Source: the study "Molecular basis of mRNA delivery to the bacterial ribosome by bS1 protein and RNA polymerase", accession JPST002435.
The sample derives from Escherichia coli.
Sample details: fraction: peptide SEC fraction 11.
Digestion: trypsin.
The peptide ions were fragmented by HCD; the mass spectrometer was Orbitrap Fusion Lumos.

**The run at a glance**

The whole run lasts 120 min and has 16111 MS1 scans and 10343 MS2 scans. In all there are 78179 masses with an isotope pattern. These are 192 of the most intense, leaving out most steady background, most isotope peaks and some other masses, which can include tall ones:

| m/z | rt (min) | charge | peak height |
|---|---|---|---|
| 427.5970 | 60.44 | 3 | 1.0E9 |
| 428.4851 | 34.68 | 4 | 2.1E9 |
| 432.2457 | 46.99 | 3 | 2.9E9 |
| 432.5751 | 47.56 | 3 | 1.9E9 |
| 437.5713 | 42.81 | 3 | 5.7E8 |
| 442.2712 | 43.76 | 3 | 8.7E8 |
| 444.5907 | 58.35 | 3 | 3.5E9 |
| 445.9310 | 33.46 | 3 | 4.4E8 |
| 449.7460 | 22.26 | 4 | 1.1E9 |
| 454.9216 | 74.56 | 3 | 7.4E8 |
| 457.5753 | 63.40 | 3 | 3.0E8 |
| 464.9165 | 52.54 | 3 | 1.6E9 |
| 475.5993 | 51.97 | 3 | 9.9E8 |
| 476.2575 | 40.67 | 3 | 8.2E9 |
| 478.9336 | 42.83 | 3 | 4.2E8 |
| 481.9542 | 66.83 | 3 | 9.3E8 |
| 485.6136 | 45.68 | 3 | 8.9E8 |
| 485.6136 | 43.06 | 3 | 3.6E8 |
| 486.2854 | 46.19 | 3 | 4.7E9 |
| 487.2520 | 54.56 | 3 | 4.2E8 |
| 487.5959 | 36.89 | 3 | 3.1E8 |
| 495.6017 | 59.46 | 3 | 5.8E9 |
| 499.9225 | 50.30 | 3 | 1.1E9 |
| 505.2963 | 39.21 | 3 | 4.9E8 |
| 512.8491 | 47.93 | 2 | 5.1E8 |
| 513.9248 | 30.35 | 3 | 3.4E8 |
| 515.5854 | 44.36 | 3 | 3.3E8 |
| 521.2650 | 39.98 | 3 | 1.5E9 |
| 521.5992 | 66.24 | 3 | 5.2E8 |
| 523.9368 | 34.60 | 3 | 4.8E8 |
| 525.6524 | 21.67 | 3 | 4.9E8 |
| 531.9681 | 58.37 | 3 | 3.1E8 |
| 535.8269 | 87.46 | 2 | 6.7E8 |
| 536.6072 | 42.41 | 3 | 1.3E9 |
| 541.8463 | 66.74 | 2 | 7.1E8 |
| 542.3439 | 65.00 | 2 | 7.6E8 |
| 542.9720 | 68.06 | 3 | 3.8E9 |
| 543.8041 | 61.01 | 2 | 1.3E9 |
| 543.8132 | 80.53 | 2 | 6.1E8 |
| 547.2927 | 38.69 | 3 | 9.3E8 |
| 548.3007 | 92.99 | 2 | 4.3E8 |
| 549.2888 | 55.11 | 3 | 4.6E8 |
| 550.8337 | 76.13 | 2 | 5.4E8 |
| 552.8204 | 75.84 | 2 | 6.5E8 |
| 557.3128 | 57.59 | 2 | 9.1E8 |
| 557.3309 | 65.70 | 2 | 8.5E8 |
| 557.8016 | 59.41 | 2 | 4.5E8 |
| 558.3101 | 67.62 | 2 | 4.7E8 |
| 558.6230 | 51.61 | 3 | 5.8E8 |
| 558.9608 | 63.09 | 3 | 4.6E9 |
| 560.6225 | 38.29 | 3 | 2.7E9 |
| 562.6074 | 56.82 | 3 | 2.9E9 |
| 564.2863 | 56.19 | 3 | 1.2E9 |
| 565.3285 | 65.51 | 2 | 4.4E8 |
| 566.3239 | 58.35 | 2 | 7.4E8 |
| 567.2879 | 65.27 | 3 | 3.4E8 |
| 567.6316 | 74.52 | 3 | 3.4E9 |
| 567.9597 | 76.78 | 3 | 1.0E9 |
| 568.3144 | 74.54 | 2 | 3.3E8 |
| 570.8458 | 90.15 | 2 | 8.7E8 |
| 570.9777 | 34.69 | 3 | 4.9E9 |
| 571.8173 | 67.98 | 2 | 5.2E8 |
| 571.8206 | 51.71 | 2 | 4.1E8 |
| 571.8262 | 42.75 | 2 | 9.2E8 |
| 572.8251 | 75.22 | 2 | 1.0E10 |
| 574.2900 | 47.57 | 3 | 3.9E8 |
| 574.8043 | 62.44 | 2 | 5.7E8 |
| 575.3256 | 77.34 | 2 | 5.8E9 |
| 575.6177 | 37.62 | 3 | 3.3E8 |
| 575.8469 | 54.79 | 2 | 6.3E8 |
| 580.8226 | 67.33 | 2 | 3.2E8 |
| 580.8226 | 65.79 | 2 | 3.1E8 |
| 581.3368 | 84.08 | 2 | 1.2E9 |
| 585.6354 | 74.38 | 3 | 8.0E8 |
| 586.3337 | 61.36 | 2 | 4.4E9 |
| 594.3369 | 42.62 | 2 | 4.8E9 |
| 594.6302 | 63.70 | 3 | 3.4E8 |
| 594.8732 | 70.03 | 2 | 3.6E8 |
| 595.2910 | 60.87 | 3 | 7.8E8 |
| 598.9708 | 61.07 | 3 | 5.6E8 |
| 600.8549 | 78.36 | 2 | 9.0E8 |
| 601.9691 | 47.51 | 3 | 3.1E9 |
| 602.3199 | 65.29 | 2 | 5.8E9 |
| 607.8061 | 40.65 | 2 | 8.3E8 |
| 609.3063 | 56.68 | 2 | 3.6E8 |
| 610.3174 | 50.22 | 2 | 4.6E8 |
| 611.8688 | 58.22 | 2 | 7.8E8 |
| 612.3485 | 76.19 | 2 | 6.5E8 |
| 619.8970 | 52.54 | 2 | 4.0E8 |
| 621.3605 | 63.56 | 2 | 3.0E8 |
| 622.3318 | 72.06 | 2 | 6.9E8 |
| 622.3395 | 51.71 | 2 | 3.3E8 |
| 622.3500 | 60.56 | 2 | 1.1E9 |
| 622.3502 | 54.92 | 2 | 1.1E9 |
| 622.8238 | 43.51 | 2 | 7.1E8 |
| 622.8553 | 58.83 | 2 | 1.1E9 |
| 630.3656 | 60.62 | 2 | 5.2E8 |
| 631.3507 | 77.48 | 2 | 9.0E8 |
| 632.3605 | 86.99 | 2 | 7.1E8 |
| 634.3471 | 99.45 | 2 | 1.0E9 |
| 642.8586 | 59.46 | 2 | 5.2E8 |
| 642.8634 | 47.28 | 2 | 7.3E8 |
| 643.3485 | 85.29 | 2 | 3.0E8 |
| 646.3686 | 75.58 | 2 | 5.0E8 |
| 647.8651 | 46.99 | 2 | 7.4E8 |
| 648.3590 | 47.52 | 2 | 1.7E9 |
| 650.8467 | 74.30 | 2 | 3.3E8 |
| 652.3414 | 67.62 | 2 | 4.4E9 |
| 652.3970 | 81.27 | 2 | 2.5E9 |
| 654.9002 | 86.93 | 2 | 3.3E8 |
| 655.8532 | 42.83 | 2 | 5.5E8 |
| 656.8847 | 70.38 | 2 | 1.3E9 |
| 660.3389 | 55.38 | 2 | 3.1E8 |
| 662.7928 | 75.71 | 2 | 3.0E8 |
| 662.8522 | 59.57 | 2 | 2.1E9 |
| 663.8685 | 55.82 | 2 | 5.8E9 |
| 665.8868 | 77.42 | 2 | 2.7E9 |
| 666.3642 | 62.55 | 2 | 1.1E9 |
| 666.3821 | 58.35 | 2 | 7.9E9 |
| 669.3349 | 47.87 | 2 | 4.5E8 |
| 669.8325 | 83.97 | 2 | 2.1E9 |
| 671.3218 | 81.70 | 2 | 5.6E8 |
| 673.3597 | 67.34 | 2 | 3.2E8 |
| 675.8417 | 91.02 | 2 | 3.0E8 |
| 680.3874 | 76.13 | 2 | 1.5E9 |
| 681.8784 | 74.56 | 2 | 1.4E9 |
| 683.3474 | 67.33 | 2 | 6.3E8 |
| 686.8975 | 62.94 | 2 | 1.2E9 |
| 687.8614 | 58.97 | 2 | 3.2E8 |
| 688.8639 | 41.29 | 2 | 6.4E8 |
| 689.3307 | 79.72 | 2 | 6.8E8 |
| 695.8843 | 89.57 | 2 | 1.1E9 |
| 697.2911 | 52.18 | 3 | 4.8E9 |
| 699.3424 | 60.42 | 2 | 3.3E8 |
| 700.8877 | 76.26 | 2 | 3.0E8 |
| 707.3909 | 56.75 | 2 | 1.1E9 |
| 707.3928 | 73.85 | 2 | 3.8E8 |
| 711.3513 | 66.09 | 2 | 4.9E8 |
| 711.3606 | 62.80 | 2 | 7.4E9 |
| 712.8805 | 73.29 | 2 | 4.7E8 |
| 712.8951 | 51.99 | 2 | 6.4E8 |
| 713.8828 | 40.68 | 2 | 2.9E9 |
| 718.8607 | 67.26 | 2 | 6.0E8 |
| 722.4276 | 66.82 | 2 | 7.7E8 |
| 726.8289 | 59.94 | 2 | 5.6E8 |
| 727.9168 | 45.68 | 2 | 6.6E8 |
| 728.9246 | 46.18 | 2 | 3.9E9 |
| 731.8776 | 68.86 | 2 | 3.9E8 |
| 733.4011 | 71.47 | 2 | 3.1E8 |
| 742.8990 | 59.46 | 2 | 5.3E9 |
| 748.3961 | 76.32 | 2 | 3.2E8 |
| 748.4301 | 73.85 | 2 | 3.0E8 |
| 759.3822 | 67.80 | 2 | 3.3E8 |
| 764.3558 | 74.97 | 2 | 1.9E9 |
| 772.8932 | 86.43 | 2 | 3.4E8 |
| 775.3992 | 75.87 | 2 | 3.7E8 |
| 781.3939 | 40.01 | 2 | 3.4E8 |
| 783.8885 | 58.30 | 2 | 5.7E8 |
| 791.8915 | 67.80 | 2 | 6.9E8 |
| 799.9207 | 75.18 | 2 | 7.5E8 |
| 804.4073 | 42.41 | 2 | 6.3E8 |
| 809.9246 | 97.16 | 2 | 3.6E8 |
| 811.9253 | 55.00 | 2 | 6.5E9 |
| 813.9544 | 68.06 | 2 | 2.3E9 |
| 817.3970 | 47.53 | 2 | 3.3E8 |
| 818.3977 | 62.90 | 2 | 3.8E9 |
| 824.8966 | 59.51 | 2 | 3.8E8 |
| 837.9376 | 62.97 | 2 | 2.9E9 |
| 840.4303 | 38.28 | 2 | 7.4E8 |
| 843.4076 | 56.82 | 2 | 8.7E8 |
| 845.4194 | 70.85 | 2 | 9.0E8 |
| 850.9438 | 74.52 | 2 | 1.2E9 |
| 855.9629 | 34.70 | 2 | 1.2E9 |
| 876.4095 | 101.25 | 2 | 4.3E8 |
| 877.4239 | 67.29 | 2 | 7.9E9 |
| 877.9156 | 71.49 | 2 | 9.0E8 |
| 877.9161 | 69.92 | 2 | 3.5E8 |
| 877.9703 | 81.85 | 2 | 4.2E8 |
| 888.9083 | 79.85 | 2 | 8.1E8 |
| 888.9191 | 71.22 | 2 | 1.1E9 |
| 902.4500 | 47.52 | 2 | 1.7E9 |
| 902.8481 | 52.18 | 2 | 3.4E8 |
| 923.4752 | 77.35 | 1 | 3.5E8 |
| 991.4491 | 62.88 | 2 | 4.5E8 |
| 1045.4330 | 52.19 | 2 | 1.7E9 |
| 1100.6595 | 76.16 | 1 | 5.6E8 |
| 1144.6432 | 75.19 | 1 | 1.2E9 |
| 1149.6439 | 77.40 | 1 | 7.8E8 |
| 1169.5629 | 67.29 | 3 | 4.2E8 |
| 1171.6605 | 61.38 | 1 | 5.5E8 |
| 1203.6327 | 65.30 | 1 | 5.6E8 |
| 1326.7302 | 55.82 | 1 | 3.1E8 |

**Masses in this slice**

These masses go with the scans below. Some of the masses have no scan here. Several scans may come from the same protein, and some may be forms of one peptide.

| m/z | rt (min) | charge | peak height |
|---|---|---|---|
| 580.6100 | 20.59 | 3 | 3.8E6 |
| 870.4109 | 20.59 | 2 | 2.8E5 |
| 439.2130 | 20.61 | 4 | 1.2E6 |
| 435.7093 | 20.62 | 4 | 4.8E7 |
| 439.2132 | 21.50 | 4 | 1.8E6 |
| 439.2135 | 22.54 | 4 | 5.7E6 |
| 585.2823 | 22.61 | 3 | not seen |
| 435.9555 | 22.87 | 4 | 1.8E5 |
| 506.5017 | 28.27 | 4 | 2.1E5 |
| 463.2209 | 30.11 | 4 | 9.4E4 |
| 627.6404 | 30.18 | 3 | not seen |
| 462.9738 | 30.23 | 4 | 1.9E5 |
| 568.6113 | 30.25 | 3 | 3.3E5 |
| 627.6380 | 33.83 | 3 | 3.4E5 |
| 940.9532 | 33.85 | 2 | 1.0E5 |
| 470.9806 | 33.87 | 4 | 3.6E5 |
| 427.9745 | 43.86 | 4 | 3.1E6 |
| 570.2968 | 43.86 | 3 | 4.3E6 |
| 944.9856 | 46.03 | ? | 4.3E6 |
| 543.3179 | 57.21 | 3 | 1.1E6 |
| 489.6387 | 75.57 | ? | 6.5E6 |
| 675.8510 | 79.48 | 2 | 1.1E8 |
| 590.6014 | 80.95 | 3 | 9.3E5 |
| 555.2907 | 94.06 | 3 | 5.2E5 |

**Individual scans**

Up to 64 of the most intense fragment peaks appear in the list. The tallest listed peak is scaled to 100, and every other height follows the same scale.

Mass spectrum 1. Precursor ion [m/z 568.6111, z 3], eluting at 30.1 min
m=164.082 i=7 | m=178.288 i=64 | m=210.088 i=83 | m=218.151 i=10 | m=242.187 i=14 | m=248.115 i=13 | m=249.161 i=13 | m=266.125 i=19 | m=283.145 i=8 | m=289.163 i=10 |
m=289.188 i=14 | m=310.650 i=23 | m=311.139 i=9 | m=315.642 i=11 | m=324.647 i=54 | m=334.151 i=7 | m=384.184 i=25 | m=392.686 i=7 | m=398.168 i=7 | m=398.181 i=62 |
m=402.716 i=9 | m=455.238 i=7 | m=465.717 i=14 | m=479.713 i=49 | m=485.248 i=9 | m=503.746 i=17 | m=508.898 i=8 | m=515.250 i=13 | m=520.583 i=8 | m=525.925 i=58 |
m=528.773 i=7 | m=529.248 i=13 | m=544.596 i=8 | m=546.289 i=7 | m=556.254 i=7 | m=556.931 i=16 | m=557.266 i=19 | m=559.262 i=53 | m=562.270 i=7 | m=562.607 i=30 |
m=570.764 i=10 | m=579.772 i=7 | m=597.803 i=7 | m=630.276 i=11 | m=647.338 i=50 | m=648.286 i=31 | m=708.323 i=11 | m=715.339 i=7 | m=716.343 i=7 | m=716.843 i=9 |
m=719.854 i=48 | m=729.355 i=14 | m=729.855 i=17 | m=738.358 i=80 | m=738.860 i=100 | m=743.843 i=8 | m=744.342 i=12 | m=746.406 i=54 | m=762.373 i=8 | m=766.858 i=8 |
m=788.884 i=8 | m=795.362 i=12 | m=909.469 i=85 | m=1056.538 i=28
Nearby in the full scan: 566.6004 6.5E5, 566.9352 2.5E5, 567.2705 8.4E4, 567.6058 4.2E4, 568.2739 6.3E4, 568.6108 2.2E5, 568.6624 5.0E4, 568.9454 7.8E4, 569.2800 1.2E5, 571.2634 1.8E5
Fragment ions:
| m/z | ion |
|---|---|
| 218.151 | y2+ |
| 289.188 | y3+ |
| 546.289 | y5+ |
| 647.338 | y6+ |
| 746.406 | y7+ |
| 909.469 | y8+ |
| 455.238 | y8++ |
| 1056.538 | y9+ |
| 528.773 | y9++ |
| 719.854 | y13++ |
| 525.925 | y14+++ |
| 266.125 | b3+ |
| 648.286 | b7+ |
| 324.647 | b7++ |
| 795.362 | b8+ |
| 398.181 | b8++ |
| 479.713 | b9++ |
| 529.248 | b10++ |
| 579.772 | b11++ |
| 708.323 | b13++ |
| 743.843 | b14++ |
| 248.115 | b3-H2O+ |
| 630.276 | b7-H2O+ |
| 315.642 | b7-H2O++ |
| 570.764 | b11-H2O++ |
| 562.607 | p-H2O+++ |
| 283.145 | internal FY-CO |
| 311.139 | internal FY |
| 744.342 | b14++ M+1 |
Candidate: GAHGTSHFYVTQEAAK (0.99)
Protein: Acetate kinase (ackA, P0A6A5)

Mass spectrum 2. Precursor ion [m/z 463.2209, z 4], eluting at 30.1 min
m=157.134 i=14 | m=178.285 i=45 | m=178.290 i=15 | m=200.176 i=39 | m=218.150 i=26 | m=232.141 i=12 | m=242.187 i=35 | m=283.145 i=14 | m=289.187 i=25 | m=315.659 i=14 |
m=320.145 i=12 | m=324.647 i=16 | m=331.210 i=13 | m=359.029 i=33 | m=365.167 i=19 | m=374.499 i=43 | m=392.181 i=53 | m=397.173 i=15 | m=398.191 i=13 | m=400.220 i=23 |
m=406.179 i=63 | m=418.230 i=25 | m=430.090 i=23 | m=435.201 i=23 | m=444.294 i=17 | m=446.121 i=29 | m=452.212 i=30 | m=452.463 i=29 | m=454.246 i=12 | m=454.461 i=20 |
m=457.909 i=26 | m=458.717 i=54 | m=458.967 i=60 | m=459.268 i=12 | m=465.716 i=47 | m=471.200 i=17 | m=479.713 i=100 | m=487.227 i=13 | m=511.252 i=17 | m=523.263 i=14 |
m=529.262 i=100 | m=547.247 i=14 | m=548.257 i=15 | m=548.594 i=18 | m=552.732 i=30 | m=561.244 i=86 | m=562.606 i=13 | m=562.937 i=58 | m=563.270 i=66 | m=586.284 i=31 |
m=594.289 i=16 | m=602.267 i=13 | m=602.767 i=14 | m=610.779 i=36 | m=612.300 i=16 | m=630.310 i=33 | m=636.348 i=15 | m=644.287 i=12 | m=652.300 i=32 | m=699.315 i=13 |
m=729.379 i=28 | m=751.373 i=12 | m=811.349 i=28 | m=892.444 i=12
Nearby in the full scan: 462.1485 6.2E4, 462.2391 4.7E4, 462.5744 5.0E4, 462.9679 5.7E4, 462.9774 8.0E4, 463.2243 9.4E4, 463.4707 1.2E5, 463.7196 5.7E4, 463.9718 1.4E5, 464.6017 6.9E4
Relative to scan 1, this peptide measures about 146.04 Da heavier. The peaks in common include scan 1's y2+ and y3+. Shifted by that mass: scan 1's y7+ to 892.444 (y8+ here).
Fragment ions:
| m/z | ion |
|---|---|
| 218.150 | y2+ |
| 289.187 | y3+ |
| 418.230 | y4+ |
| 529.262 | y5+ |
| 630.310 | y6+ |
| 315.659 | y6++ |
| 729.379 | y7+ |
| 892.444 | y8+ |
| 562.937 | y16+++ |
| 811.349 | b8+ |
| 406.179 | b8++ |
| 479.713 | b9++ |
| 320.145 | b9+++ |
| 561.244 | b10++ |
| 374.499 | b10+++ |
| 610.779 | b11++ |
| 400.220 | y4-H2O+ |
| 511.252 | y5-H2O+ |
| 612.300 | y6-H2O+ |
| 397.173 | b8-H2O++ |
| 652.300 | b12-H2O++ |
| 458.717 | p-H2O++++ |
| 458.967 | p-H2O++++ M+1 |
| 563.270 | y16+++ M+1 |
Candidate: YGAHGTSHFYVTQ[Ammonia-loss]EAAK (0.75); anything else (0.25)
Protein: Acetate kinase (ackA, P0A6A5), if the peptide is right

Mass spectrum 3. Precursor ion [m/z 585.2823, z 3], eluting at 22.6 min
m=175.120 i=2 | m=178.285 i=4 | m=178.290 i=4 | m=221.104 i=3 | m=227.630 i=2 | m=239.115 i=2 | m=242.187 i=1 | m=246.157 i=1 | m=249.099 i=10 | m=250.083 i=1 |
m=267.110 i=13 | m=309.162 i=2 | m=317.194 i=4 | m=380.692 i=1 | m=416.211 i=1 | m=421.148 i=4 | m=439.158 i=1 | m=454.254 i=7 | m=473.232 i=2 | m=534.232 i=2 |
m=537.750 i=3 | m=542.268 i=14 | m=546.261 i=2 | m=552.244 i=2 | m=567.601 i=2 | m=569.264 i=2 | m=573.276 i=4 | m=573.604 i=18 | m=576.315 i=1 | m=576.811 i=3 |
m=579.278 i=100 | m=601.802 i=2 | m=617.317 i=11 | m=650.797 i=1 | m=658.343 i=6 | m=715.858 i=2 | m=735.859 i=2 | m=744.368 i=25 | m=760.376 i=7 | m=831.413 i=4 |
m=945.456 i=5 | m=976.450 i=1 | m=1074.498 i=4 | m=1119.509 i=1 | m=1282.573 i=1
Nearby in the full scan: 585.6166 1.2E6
Fragment ions:
| m/z | ion |
|---|---|
| 175.120 | y1+ |
| 246.157 | y2+ |
| 317.194 | y3+ |
| 454.254 | y4+ |
| 227.630 | y4++ |
| 617.317 | y5+ |
| 309.162 | y5++ |
| 760.376 | y6+ |
| 380.692 | y6++ |
| 831.413 | y7+ |
| 416.211 | y7++ |
| 945.456 | y8+ |
| 473.232 | y8++ |
| 1074.498 | y9+ |
| 537.750 | y9++ |
| 601.802 | y10++ |
| 658.343 | y11++ |
| 715.858 | y12++ |
| 744.368 | y13++ |
| 542.268 | y14+++ |
| 267.110 | b2+ |
| 439.158 | b4+ |
| 552.244 | b5+ |
| 569.264 | b10++ |
| 650.797 | b11++ |
| 735.859 | y13-NH3++ |
| 249.099 | b2-H2O+ |
| 421.148 | b4-H2O+ |
| 534.232 | b5-H2O+ |
| 976.450 | b9-H2O+ |
| 1119.509 | b10-H2O+ |
| 1282.573 | b11-H2O+ |
| 239.115 | a2+ |
| 579.278 | p-H2O+++ |
| 242.187 | internal LK |
Candidate: EHGDLKENAE[Methyl]YHAAR (0.90)
Protein: Transcription elongation factor GreA (greA, P0A6W7)

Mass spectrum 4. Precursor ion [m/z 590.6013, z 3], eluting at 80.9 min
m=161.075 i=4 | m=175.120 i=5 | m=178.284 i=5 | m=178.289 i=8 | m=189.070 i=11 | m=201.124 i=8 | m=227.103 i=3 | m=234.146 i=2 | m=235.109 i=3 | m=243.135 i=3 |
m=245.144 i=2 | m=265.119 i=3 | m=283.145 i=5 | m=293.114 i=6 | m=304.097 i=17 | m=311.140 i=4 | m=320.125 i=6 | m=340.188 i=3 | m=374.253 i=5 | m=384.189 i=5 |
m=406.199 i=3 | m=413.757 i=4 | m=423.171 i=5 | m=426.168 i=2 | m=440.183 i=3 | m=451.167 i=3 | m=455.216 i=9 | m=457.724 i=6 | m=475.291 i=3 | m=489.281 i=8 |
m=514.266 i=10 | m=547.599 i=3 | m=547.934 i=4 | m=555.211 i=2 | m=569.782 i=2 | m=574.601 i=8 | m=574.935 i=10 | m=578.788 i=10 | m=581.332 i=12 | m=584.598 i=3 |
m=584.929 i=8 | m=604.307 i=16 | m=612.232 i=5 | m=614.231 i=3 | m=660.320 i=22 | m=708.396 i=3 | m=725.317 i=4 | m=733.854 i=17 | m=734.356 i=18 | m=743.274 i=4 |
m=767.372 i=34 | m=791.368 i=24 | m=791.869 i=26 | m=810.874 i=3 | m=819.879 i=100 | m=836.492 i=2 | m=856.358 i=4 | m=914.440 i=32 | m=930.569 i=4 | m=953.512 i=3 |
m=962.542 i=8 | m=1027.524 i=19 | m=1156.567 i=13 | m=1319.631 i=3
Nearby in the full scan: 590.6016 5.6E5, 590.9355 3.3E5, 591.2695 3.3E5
Fragment ions:
| m/z | ion |
|---|---|
| 175.120 | y1+ |
| 374.253 | y3+ |
| 489.281 | y4+ |
| 245.144 | y4++ |
| 604.307 | y5+ |
| 767.372 | y6+ |
| 384.189 | y6++ |
| 914.440 | y7+ |
| 457.724 | y7++ |
| 1027.524 | y8+ |
| 514.266 | y8++ |
| 1156.567 | y9+ |
| 578.788 | y9++ |
| 1319.631 | y10+ |
| 660.320 | y10++ |
| 733.854 | y11++ |
| 791.368 | y12++ |
| 819.879 | y13++ |
| 189.070 | b2+ |
| 304.097 | b3+ |
| 451.167 | b4+ |
| 614.231 | b5+ |
| 743.274 | b6+ |
| 856.358 | b7+ |
| 569.782 | y9-H2O++ |
| 810.874 | y13-H2O++ |
| 161.075 | a2+ |
| 423.171 | a4+ |
| 584.598 | p-H2O+++ |
| 584.929 | p-NH3+++ |
| 243.135 | internal EL |
| 265.119 | internal YE-CO |
| 283.145 | internal FY-CO |
| 293.114 | internal YE |
| 311.140 | internal FY |
| 320.125 | internal GDF |
| 406.199 | internal YEL |
| 426.168 | internal DFY |
| 440.183 | internal FYE |
| 555.211 | internal DFYE |
| 734.356 | y11++ M+1 |
| 791.869 | y12++ M+1 |
Candidate: MGDFYELFYDDAKR (0.99)
Protein: DNA mismatch repair protein MutS (mutS, Q9S6P8)

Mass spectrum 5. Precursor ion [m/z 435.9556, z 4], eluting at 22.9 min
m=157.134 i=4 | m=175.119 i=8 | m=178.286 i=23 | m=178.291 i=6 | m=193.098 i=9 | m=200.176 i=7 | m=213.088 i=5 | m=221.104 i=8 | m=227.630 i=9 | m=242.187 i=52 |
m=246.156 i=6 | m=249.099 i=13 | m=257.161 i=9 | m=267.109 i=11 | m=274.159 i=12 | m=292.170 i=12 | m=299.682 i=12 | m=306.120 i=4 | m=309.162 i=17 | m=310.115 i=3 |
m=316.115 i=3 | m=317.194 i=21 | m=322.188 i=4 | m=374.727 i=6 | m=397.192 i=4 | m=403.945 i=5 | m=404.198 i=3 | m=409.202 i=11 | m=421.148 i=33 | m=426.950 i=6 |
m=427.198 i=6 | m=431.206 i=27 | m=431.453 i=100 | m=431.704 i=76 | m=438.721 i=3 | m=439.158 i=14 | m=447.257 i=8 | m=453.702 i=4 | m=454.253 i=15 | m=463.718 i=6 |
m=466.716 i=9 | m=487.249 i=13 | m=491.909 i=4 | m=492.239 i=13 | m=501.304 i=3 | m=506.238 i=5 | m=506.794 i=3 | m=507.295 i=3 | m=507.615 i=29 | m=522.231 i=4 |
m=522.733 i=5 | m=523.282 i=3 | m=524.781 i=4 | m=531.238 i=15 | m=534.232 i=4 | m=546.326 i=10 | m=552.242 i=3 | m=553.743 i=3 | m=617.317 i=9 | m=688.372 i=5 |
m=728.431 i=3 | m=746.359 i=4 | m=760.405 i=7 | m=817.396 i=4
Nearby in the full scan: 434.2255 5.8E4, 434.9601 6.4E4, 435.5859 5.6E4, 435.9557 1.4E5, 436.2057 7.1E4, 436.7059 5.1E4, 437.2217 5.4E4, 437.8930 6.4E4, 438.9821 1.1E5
Compared with scan 3, the neutral mass is about 13.03 Da lighter. Recurring here: that scan's b5+, y1+, y2+, y3+, y4+, y4++, y5+ and y5++. Moved by the same mass, divided by the ion's charge: that scan's y8++ to 466.716, y9++ to 531.238.
Fragment ions:
| m/z | ion |
|---|---|
| 175.119 | y1+ |
| 246.156 | y2+ |
| 317.194 | y3+ |
| 454.253 | y4+ |
| 227.630 | y4++ |
| 617.317 | y5+ |
| 309.162 | y5++ |
| 746.359 | y6+ |
| 817.396 | y7+ |
| 409.202 | y7++ |
| 466.716 | y8++ |
| 531.238 | y9++ |
| 397.192 | y10+++ |
| 492.239 | y13+++ |
| 267.109 | b2+ |
| 439.158 | b4+ |
| 552.242 | b5+ |
| 522.231 | y9-H2O++ |
| 249.099 | b2-H2O+ |
| 306.120 | b3-H2O+ |
| 421.148 | b4-H2O+ |
| 534.232 | b5-H2O+ |
| 453.702 | b8-H2O++ |
| 553.743 | b10-H2O++ |
| 431.453 | p-H2O++++ |
| 242.187 | internal LK |
| 310.115 | internal HGD |
| 316.115 | internal EN[Deamidated]A |
| 431.704 | p-H2O++++ M+1 |
Candidate: EHGDLKEN[Deamidated]AEYHAAR (0.99)
Protein: Transcription elongation factor GreA (greA, P0A6W7)

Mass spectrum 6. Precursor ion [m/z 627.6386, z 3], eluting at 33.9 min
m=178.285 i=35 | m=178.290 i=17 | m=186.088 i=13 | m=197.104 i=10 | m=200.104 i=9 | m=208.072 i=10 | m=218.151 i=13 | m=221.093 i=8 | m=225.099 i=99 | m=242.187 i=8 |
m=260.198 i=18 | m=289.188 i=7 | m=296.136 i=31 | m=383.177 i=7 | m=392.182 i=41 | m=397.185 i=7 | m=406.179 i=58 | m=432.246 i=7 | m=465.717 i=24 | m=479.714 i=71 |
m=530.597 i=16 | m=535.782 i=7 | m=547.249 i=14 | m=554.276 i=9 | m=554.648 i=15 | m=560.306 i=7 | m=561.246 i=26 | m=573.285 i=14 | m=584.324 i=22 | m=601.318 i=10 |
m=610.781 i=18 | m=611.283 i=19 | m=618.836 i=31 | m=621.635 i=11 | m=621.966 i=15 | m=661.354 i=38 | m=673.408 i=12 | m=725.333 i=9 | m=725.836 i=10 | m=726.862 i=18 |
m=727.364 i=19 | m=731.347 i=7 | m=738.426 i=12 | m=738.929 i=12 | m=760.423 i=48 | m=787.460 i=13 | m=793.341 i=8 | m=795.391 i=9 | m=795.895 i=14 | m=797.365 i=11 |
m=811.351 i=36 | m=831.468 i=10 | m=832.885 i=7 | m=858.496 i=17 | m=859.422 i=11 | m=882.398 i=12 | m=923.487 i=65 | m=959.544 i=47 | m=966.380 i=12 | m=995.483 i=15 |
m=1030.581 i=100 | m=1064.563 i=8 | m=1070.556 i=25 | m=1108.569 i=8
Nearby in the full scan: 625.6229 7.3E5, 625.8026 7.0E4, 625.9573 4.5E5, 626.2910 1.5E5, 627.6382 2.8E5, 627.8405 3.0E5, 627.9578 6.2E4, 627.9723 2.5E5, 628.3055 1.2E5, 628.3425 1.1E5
Compared with scan 1, this peptide measures about 177.08 Da heavier. Shared peaks include scan 1's y2+ and y3+. Shifted by that mass: scan 1's y7+ to 923.487 (y8+ here).
Fragment ions:
| m/z | ion |
|---|---|
| 218.151 | y2+ |
| 289.188 | y3+ |
| 432.246 | y4+ |
| 560.306 | y5+ |
| 661.354 | y6+ |
| 760.423 | y7+ |
| 923.487 | y8+ |
| 1070.556 | y9+ |
| 535.782 | y9++ |
| 726.862 | y13++ |
| 795.391 | y14++ |
| 530.597 | y14+++ |
| 554.276 | y15+++ |
| 859.422 | y16++ |
| 573.285 | y16+++ |
| 221.093 | b2+ |
| 811.351 | b8+ |
| 406.179 | b8++ |
| 479.714 | b9++ |
| 561.246 | b10++ |
| 610.781 | b11++ |
| 725.333 | b13++ |
| 793.341 | b8-H2O+ |
| 621.635 | p-H2O+++ |
| 621.966 | p-NH3+++ |
| 296.136 | internal HGT |
| 611.283 | b11++ M+1 |
| 725.836 | b13++ M+1 |
| 727.364 | y13++ M+1 |
| 795.895 | y14++ M+1 |
Candidate: YGAHGTSHFYVTQE[Methyl]AAK (0.90)
Protein: Acetate kinase (ackA, P0A6A5)

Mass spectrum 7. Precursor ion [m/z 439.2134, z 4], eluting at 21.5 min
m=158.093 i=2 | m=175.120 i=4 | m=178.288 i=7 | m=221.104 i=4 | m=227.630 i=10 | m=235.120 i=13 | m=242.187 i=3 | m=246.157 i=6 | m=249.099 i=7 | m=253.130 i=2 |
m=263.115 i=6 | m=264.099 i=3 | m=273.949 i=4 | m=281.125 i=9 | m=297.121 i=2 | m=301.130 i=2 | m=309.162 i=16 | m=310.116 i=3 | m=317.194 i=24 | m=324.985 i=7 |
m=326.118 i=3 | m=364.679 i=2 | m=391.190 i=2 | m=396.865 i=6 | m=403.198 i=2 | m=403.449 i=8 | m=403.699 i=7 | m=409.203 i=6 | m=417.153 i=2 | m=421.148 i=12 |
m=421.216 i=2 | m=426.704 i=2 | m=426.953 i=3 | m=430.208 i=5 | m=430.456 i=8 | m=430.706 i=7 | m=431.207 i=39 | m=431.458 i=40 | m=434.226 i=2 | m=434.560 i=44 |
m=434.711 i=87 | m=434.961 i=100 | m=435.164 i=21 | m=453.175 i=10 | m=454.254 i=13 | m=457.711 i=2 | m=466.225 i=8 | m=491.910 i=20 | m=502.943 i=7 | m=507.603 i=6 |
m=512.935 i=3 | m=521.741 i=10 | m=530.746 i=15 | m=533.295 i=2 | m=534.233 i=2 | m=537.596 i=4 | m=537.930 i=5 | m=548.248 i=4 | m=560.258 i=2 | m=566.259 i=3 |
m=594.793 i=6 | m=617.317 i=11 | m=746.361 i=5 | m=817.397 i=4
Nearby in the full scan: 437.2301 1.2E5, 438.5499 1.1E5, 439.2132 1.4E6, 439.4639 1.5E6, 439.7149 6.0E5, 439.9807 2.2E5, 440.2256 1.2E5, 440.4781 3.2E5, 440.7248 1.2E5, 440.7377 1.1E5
Same neutral mass as scan 3, at another charge. A modification may sit on another residue here, which would move the fragments between the two sites. The peaks in common include scan 3's y1+, y2+, y3+, y4+, y4++, y5+ and y5++.
Fragment ions:
| m/z | ion |
|---|---|
| 175.120 | y1+ |
| 246.157 | y2+ |
| 317.194 | y3+ |
| 454.254 | y4+ |
| 227.630 | y4++ |
| 617.317 | y5+ |
| 309.162 | y5++ |
| 746.361 | y6+ |
| 817.397 | y7+ |
| 409.203 | y7++ |
| 466.225 | y8++ |
| 530.746 | y9++ |
| 594.793 | y10++ |
| 396.865 | y10+++ |
| 434.560 | y11+++ |
| 491.910 | y13+++ |
| 537.596 | y14+++ |
| 403.449 | y14++++ |
| 281.125 | b2+ |
| 453.175 | b4+ |
| 566.259 | b5+ |
| 158.093 | y1-NH3+ |
| 364.679 | y6-H2O++ |
| 457.711 | y8-NH3++ |
| 521.741 | y9-H2O++ |
| 263.115 | b2-H2O+ |
| 435.164 | b4-H2O+ |
| 548.248 | b5-H2O+ |
| 403.198 | b7-H2O++ |
| 560.258 | b10-H2O++ |
| 253.130 | a2+ |
| 434.711 | p-H2O++++ |
| 434.961 | p-NH3++++ |
| 242.187 | internal LK |
| 301.130 | internal YH |
| 310.116 | internal HGD |
| 403.699 | y14++++ M+1 |
| 537.930 | y14+++ M+1 |
Candidate: E[Methyl]HGDLKENAEYHAAR (0.85); anything else (0.15)
Protein: Transcription elongation factor GreA (greA, P0A6W7)

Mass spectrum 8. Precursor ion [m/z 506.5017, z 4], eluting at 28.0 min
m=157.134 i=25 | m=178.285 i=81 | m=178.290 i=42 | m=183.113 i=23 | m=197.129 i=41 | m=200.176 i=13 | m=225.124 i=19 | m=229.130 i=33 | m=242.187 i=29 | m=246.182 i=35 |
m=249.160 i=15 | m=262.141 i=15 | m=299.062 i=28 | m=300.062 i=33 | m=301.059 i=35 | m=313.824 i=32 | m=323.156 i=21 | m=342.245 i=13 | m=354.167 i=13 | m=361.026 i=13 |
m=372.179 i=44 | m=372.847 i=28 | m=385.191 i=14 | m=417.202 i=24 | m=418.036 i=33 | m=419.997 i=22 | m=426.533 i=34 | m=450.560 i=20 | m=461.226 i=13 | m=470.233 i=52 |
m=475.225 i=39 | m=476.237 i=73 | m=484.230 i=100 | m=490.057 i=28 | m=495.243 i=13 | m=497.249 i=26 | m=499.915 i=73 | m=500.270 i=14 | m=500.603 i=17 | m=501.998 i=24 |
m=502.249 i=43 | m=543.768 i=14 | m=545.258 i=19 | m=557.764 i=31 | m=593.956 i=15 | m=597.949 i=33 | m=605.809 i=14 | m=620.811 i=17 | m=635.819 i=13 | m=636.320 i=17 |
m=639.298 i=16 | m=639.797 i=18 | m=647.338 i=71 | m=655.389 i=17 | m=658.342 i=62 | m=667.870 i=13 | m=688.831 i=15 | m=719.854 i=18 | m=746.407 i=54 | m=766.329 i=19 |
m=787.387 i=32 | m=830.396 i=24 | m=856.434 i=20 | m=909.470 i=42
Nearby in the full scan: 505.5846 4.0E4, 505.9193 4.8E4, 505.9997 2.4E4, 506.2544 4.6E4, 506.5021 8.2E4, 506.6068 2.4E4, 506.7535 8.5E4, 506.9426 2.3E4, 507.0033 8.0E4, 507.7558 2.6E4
Against scan 1, this peptide measures about 319.17 Da heavier. Recurring here: scan 1's y6+, y7+, y8+ and y13++. Moved by the same mass, divided by the ion's charge: scan 1's b7++ to 484.230 (b9++ here), b8++ to 557.764 (b10++ here), b9++ to 639.298 (b11++ here), b10++ to 688.831 (b12++ here).
Fragment ions:
| m/z | ion |
|---|---|
| 647.338 | y6+ |
| 746.407 | y7+ |
| 909.470 | y8+ |
| 461.226 | y12+++ |
| 719.854 | y13++ |
| 830.396 | b8+ |
| 484.230 | b9++ |
| 323.156 | b9+++ |
| 557.764 | b10++ |
| 639.298 | b11++ |
| 426.533 | b11+++ |
| 688.831 | b12++ |
| 475.225 | b9-H2O++ |
| 501.998 | p-H2O++++ |
| 502.249 | p-NH3++++ |
| 639.797 | b11++ M+1 |
Candidate: RYGAHGTSHFYVTQEAAK (0.90)
Protein: Acetate kinase (ackA, P0A6A5)

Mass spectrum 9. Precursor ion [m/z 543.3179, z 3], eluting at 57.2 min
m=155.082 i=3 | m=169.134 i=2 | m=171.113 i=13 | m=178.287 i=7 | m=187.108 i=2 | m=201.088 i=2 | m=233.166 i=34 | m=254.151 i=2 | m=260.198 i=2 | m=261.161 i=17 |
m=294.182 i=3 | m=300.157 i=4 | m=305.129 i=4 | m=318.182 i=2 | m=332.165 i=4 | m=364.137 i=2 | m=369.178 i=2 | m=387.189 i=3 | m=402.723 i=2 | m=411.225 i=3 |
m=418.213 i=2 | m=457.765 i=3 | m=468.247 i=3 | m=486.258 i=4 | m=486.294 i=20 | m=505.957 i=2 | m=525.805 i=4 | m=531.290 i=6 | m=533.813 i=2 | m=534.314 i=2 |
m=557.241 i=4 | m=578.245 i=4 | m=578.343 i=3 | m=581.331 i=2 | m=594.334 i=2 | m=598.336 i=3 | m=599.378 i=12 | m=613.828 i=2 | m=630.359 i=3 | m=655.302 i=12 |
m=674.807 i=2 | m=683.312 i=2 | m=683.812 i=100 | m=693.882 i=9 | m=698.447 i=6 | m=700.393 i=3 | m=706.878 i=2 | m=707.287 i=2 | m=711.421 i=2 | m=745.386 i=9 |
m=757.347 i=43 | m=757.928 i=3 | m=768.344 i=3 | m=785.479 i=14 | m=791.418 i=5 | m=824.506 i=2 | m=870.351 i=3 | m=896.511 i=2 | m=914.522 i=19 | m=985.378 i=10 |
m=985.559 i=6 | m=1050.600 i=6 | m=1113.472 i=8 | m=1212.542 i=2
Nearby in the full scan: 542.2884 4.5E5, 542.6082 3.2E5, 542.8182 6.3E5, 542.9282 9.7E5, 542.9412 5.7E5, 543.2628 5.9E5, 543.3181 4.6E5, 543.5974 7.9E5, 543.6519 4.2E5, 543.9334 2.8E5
Fragment ions:
| m/z | ion |
|---|---|
| 598.336 | y4+ |
| 711.421 | y5+ |
| 824.506 | y6+ |
| 1050.600 | y8+ |
| 525.805 | y8++ |
| 594.334 | y9++ |
| 693.882 | y11++ |
| 757.928 | y12++ |
| 578.343 | b5+ |
| 402.723 | b7++ |
Candidate: LKAQHPEILLFYR (0.90)
Protein: DNA mismatch repair protein MutS (mutS, Q9S6P8)

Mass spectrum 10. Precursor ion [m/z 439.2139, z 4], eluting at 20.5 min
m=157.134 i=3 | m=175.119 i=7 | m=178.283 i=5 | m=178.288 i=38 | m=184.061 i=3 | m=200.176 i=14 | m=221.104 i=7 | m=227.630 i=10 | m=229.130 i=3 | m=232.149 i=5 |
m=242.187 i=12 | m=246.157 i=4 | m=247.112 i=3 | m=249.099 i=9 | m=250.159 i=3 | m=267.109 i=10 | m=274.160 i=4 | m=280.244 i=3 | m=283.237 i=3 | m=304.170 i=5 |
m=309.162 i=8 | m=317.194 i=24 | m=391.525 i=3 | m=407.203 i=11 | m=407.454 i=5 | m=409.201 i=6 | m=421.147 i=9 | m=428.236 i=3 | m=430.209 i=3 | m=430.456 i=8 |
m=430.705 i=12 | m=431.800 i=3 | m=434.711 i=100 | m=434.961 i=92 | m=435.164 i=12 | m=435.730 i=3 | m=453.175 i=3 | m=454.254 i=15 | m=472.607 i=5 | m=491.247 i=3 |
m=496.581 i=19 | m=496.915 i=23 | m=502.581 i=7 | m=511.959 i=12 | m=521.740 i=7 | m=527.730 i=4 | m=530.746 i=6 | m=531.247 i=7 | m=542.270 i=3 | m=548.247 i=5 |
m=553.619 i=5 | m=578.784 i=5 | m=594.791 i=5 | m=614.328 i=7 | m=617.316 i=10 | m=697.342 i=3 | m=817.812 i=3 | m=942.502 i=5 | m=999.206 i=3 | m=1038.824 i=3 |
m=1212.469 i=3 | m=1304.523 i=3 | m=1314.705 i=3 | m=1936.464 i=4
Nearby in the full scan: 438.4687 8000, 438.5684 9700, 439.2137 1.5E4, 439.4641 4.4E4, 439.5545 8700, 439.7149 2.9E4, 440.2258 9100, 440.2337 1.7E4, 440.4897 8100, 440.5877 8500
Fragment ions: none
Candidate: unassigned

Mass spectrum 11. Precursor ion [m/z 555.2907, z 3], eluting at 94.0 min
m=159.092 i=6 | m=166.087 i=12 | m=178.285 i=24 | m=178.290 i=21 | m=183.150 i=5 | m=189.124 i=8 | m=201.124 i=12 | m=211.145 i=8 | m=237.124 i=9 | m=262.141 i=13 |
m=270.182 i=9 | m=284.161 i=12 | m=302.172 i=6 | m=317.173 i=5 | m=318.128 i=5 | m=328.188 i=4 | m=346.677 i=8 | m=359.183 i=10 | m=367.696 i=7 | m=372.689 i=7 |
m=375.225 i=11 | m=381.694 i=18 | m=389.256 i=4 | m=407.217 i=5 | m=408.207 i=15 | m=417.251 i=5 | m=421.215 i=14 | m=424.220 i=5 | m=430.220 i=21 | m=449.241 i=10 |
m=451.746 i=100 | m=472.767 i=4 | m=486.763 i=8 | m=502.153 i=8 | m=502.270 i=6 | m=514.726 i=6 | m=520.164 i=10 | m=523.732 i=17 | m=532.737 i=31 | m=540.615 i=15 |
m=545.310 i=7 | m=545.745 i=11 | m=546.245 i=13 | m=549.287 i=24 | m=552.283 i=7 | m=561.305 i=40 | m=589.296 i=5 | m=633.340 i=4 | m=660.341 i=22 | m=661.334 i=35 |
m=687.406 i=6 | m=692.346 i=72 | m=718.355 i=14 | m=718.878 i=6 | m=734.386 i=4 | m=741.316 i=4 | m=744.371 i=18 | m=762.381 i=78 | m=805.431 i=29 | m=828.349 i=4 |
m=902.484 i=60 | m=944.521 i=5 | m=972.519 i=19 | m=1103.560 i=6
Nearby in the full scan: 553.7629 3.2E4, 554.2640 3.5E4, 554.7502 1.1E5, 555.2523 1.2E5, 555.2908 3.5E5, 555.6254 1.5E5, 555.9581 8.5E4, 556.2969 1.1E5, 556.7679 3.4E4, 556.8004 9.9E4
Fragment ions:
| m/z | ion |
|---|---|
| 262.141 | y2+ |
| 375.225 | y3+ |
| 561.305 | y4+ |
| 692.346 | y5+ |
| 346.677 | y5++ |
| 805.431 | y6+ |
| 902.484 | y7+ |
| 451.746 | y7++ |
| 502.270 | y8++ |
| 661.334 | b5+ |
| 762.381 | b6+ |
| 381.694 | b6++ |
| 430.220 | b7++ |
| 972.519 | b8+ |
| 486.763 | b8++ |
| 1103.560 | b9+ |
| 552.283 | b9++ |
| 744.371 | b6-H2O+ |
| 372.689 | b6-H2O++ |
| 421.215 | b7-H2O++ |
| 201.124 | a2+ |
| 633.340 | a5+ |
| 734.386 | a6+ |
| 944.521 | a8+ |
| 549.287 | p-H2O+++ |
| 183.150 | internal PL-CO |
| 211.145 | internal PL |
| 318.128 | internal MW |
| 159.092 | Imm-W |
Candidate: DIRFETPLMWIDK (0.99)
Protein: 7-cyano-7-deazaguanine synthase (queC, Q8XE52)

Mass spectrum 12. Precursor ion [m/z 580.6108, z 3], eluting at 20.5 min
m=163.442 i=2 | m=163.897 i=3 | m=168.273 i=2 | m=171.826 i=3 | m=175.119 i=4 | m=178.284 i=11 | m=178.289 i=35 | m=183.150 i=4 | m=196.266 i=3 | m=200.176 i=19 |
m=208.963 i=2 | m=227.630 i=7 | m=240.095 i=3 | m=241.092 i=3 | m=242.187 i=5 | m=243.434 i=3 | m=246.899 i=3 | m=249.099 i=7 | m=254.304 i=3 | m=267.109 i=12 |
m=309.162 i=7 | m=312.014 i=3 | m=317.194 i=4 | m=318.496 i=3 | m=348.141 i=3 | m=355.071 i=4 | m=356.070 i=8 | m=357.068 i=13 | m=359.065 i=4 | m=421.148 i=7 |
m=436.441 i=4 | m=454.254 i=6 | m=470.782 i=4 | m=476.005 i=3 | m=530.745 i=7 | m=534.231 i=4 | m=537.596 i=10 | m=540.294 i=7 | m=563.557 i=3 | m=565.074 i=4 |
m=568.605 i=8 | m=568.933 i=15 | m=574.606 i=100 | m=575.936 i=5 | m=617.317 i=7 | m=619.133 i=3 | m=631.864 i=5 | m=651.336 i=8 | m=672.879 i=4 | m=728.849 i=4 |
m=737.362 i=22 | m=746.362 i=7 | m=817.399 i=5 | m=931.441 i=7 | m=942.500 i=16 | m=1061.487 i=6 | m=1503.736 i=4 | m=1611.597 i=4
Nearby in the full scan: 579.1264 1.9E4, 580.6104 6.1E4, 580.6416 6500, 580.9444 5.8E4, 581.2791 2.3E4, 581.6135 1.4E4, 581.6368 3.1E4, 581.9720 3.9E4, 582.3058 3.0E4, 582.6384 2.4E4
Compared with scan 5, this peptide measures about 0.98 Da lighter. Shared peaks include that scan's y1+, y3+, y4+, y4++, y5+, y5++, y6+ and y7+. Shifted by that mass, divided by the ion's charge: scan 5's y9++ to 530.745.
Fragment ions:
| m/z | ion |
|---|---|
| 175.119 | y1+ |
| 317.194 | y3+ |
| 454.254 | y4+ |
| 227.630 | y4++ |
| 617.317 | y5+ |
| 309.162 | y5++ |
| 746.362 | y6+ |
| 817.399 | y7+ |
| 931.441 | y8+ |
| 530.745 | y9++ |
| 651.336 | y11++ |
| 737.362 | y13++ |
| 537.596 | y14+++ |
| 267.109 | b2+ |
| 728.849 | y13-NH3++ |
| 249.099 | b2-H2O+ |
| 421.148 | b4-H2O+ |
| 534.231 | b5-H2O+ |
| 574.606 | p-H2O+++ |
| 242.187 | internal LK |
Candidate: EHGDLKENAEYHAAR (0.99)
Protein: Transcription elongation factor GreA (greA, P0A6W7)

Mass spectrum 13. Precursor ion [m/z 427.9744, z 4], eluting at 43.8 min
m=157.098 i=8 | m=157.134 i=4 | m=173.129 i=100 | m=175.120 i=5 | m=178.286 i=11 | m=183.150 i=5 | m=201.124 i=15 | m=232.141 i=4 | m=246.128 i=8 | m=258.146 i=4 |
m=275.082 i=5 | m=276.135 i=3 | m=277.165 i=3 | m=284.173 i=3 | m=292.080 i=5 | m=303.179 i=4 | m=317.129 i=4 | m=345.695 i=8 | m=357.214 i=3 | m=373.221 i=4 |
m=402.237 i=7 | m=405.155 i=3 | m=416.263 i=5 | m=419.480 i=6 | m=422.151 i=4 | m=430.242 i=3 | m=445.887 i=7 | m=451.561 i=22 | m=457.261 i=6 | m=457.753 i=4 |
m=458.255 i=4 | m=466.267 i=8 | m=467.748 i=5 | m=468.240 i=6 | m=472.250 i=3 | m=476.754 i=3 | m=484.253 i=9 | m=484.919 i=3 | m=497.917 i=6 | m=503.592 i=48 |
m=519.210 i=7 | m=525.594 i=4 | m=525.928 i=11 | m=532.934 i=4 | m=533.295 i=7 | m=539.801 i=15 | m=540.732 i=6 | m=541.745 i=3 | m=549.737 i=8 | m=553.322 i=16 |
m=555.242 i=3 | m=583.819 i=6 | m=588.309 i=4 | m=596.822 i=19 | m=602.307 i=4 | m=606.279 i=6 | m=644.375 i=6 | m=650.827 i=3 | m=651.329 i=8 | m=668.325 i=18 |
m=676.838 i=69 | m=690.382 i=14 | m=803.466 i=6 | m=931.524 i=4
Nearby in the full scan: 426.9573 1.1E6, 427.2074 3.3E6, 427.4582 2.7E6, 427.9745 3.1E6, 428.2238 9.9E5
Fragment ions:
| m/z | ion |
|---|---|
| 175.120 | y1+ |
| 303.179 | y2+ |
| 416.263 | y3+ |
| 553.322 | y4+ |
| 277.165 | y4++ |
| 690.382 | y5+ |
| 345.695 | y5++ |
| 803.466 | y6+ |
| 402.237 | y6++ |
| 931.524 | y7+ |
| 466.267 | y7++ |
| 539.801 | y8++ |
| 596.822 | y9++ |
| 676.838 | y10++ |
| 451.561 | y10+++ |
| 503.592 | y12+++ |
| 201.124 | b2+ |
| 258.146 | b3+ |
| 357.214 | b4+ |
| 457.753 | y7-NH3++ |
| 588.309 | y9-NH3++ |
| 668.325 | y10-NH3++ |
| 173.129 | a2+ |
| 157.098 | internal GV |
| 275.082 | internal C[Carbamidomethyl]N |
| 276.135 | internal FQ |
| 317.129 | internal GVC[Carbamidomethyl] |
| 422.151 | internal C[Carbamidomethyl]NF |
| 458.255 | y7-NH3++ M+1 |
Candidate: SIGVC[Carbamidomethyl]NFQIHHLQR (0.99)
Protein: Methylglyoxal reductase DkgA (dkgA, Q8XBT6)

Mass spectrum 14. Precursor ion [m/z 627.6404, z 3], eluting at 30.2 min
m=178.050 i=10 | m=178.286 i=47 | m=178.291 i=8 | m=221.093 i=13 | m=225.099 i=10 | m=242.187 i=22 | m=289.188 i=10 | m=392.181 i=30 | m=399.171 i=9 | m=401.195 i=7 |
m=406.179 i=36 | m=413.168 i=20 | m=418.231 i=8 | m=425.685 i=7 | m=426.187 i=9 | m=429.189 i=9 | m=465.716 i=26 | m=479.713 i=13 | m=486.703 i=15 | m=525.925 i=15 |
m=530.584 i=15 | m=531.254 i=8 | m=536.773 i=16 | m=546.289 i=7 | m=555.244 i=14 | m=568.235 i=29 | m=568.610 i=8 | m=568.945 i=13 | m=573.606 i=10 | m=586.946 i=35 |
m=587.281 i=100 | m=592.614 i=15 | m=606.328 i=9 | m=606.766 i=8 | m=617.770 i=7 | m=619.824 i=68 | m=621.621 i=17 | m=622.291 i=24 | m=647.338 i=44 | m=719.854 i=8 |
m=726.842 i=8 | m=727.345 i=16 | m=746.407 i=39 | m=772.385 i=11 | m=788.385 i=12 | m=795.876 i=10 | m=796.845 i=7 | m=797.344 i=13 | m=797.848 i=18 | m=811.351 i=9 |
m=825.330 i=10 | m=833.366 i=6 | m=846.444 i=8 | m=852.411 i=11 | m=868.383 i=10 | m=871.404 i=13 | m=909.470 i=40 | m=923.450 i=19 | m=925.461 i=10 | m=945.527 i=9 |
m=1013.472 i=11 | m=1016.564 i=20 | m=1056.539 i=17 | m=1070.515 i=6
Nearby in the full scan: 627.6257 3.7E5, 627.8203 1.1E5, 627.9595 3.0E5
Fragment ions: none
Candidate: unknown

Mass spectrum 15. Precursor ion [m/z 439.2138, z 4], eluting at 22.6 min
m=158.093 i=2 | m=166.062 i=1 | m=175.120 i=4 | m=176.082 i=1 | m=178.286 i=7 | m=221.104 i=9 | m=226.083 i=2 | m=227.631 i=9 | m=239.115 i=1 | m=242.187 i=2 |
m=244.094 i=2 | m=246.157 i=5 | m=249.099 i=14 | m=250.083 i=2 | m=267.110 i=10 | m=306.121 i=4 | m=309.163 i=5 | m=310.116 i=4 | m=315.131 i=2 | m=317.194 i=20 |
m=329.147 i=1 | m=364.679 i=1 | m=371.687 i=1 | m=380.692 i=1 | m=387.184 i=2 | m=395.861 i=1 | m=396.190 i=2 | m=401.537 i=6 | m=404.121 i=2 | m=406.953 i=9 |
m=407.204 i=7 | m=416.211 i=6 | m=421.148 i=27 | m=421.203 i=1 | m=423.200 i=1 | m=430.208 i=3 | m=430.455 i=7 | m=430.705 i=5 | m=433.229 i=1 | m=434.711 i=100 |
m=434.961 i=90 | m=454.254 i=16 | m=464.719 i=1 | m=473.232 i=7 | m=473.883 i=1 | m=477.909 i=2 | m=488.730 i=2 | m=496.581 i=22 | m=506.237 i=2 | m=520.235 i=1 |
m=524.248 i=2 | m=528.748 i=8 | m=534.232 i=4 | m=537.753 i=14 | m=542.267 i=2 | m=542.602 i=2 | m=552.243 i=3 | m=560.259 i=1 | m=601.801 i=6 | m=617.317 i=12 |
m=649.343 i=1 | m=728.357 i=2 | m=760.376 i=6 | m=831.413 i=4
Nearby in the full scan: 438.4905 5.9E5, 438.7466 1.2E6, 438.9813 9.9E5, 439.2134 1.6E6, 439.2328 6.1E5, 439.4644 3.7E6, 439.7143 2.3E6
The same neutral mass as scan 3, at another charge and at about the same time. Shared peaks include that scan's y6+, y6++, y7+, y7++, y8++, y9++, y10++ and y14+++.
Fragment ions:
| m/z | ion |
|---|---|
| 175.120 | y1+ |
| 246.157 | y2+ |
| 317.194 | y3+ |
| 454.254 | y4+ |
| 227.631 | y4++ |
| 617.317 | y5+ |
| 309.163 | y5++ |
| 760.376 | y6+ |
| 380.692 | y6++ |
| 831.413 | y7+ |
| 416.211 | y7++ |
| 473.232 | y8++ |
| 537.753 | y9++ |
| 601.801 | y10++ |
| 401.537 | y10+++ |
| 496.581 | y13+++ |
| 542.267 | y14+++ |
| 406.953 | y14++++ |
| 267.110 | b2+ |
| 552.243 | b5+ |
| 158.093 | y1-NH3+ |
| 371.687 | y6-H2O++ |
| 407.204 | y7-H2O++ |
| 464.719 | y8-NH3++ |
| 528.748 | y9-H2O++ |
| 649.343 | y11-H2O++ |
| 249.099 | b2-H2O+ |
| 306.121 | b3-H2O+ |
| 421.148 | b4-H2O+ |
| 534.232 | b5-H2O+ |
| 396.190 | b7-H2O++ |
| 488.730 | b9-H2O++ |
| 560.259 | b10-H2O++ |
| 239.115 | a2+ |
| 524.248 | a5+ |
| 434.711 | p-H2O++++ |
| 434.961 | p-NH3++++ |
| 226.083 | internal EN-H2O |
| 242.187 | internal LK |
| 244.094 | internal EN |
| 310.116 | internal HGD |
| 315.131 | internal ENA |
| 329.147 | internal NAE[Methyl] |
| 423.200 | internal HGDL |
| 542.602 | y14+++ M+1 |
Candidate: EHGDLKENAE[Methyl]YHAAR (0.90)
Protein: Transcription elongation factor GreA (greA, P0A6W7)

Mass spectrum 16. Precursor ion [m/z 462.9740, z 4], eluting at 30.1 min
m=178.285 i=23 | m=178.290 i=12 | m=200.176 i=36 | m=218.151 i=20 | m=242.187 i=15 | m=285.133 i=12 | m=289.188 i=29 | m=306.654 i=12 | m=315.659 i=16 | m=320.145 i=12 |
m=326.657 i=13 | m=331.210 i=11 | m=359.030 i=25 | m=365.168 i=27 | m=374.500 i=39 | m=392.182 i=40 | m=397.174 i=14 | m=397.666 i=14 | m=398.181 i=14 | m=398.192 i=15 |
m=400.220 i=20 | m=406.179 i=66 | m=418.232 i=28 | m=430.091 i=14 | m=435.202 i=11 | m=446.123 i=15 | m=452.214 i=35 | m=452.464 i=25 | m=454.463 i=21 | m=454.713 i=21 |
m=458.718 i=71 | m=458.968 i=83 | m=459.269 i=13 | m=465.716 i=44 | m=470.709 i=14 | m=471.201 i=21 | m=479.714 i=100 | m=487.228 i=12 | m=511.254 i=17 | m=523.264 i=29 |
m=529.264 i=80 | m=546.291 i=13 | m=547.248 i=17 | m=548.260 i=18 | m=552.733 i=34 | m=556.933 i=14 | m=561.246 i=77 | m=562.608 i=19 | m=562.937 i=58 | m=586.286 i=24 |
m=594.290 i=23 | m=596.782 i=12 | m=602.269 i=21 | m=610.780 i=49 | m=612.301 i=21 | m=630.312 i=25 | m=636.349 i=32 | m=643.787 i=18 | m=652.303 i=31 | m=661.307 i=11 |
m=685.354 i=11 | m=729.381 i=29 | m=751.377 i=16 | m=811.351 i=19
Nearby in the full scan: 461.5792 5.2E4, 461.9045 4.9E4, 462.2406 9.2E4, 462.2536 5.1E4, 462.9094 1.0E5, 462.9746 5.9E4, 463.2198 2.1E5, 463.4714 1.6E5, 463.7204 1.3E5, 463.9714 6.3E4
Compared with scan 6, the neutral mass is about 32.03 Da lighter. The peaks in common include that scan's b8+, b8++, b9++, b10++, b11++, y2+ and y3+. Shifted by that mass, divided by the ion's charge: that scan's y16+++ to 562.608.
Fragment ions:
| m/z | ion |
|---|---|
| 218.151 | y2+ |
| 289.188 | y3+ |
| 418.232 | y4+ |
| 546.291 | y5+ |
| 562.608 | y16+++ |
| 811.351 | b8+ |
| 406.179 | b8++ |
| 479.714 | b9++ |
| 320.145 | b9+++ |
| 561.246 | b10++ |
| 374.500 | b10+++ |
| 610.780 | b11++ |
| 652.303 | b12++ |
| 435.202 | b12+++ |
| 400.220 | y4-H2O+ |
| 529.264 | y5-NH3+ |
| 612.301 | y6-NH3+ |
| 306.654 | y6-NH3++ |
| 511.254 | y9-NH3++ |
| 397.174 | b8-H2O++ |
| 470.709 | b9-H2O++ |
| 458.718 | p-NH3++++ |
| 458.968 | p-NH3++++ M+1 |
Candidate: YGAHGTSHFYVT[Dehydrated]QEAAK (0.90)
Protein: Acetate kinase (ackA, P0A6A5)

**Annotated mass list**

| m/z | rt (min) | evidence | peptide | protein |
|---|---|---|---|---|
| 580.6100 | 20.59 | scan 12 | EHGDLKENAEYHAAR | greA |
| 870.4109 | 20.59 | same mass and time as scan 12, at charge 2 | EHGDLKENAEYHAAR | greA |
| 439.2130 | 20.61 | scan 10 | unassigned | - |
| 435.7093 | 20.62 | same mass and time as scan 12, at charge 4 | EHGDLKENAEYHAAR | greA |
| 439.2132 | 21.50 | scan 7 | E[Methyl]HGDLKENAEYHAAR | greA |
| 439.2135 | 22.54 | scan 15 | EHGDLKENAE[Methyl]YHAAR | greA |
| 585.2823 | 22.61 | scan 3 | EHGDLKENAE[Methyl]YHAAR | greA |
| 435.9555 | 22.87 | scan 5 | EHGDLKEN[Deamidated]AEYHAAR | greA |
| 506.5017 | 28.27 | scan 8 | RYGAHGTSHFYVTQEAAK | ackA |
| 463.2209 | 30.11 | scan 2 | YGAHGTSHFYVTQ[Ammonia-loss]EAAK (uncertain) | ackA, if the peptide is right |
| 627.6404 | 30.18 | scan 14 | unassigned | - |
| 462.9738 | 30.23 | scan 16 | YGAHGTSHFYVT[Dehydrated]QEAAK | ackA |
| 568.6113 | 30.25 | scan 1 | GAHGTSHFYVTQEAAK | ackA |
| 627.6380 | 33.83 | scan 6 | YGAHGTSHFYVTQE[Methyl]AAK | ackA |
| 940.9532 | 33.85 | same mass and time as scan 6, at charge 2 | YGAHGTSHFYVTQE[Methyl]AAK | ackA |
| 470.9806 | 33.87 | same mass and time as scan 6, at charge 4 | YGAHGTSHFYVTQE[Methyl]AAK | ackA |
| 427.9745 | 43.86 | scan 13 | SIGVC[Carbamidomethyl]NFQIHHLQR | dkgA |
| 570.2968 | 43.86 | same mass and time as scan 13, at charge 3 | SIGVC[Carbamidomethyl]NFQIHHLQR | dkgA |
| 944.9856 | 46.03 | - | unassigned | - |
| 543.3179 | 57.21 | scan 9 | LKAQHPEILLFYR | mutS |
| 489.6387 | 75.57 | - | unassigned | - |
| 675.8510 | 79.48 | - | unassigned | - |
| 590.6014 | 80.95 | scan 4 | MGDFYELFYDDAKR | mutS |
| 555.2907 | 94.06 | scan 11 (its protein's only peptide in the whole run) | DIRFETPLMWIDK | queC (rests on one peptide) |

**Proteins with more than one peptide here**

- Scans 1, 6, 8 and 16: 3 peptides of Acetate kinase (ackA, P0A6A5). These scans cover residues 178-195 of its 400 residues. Scan 2 may belong here too.
- Scans 4 and 9: 2 peptides of DNA mismatch repair protein MutS (mutS, Q9S6P8). These scans cover residues 20-46 of its 853 residues.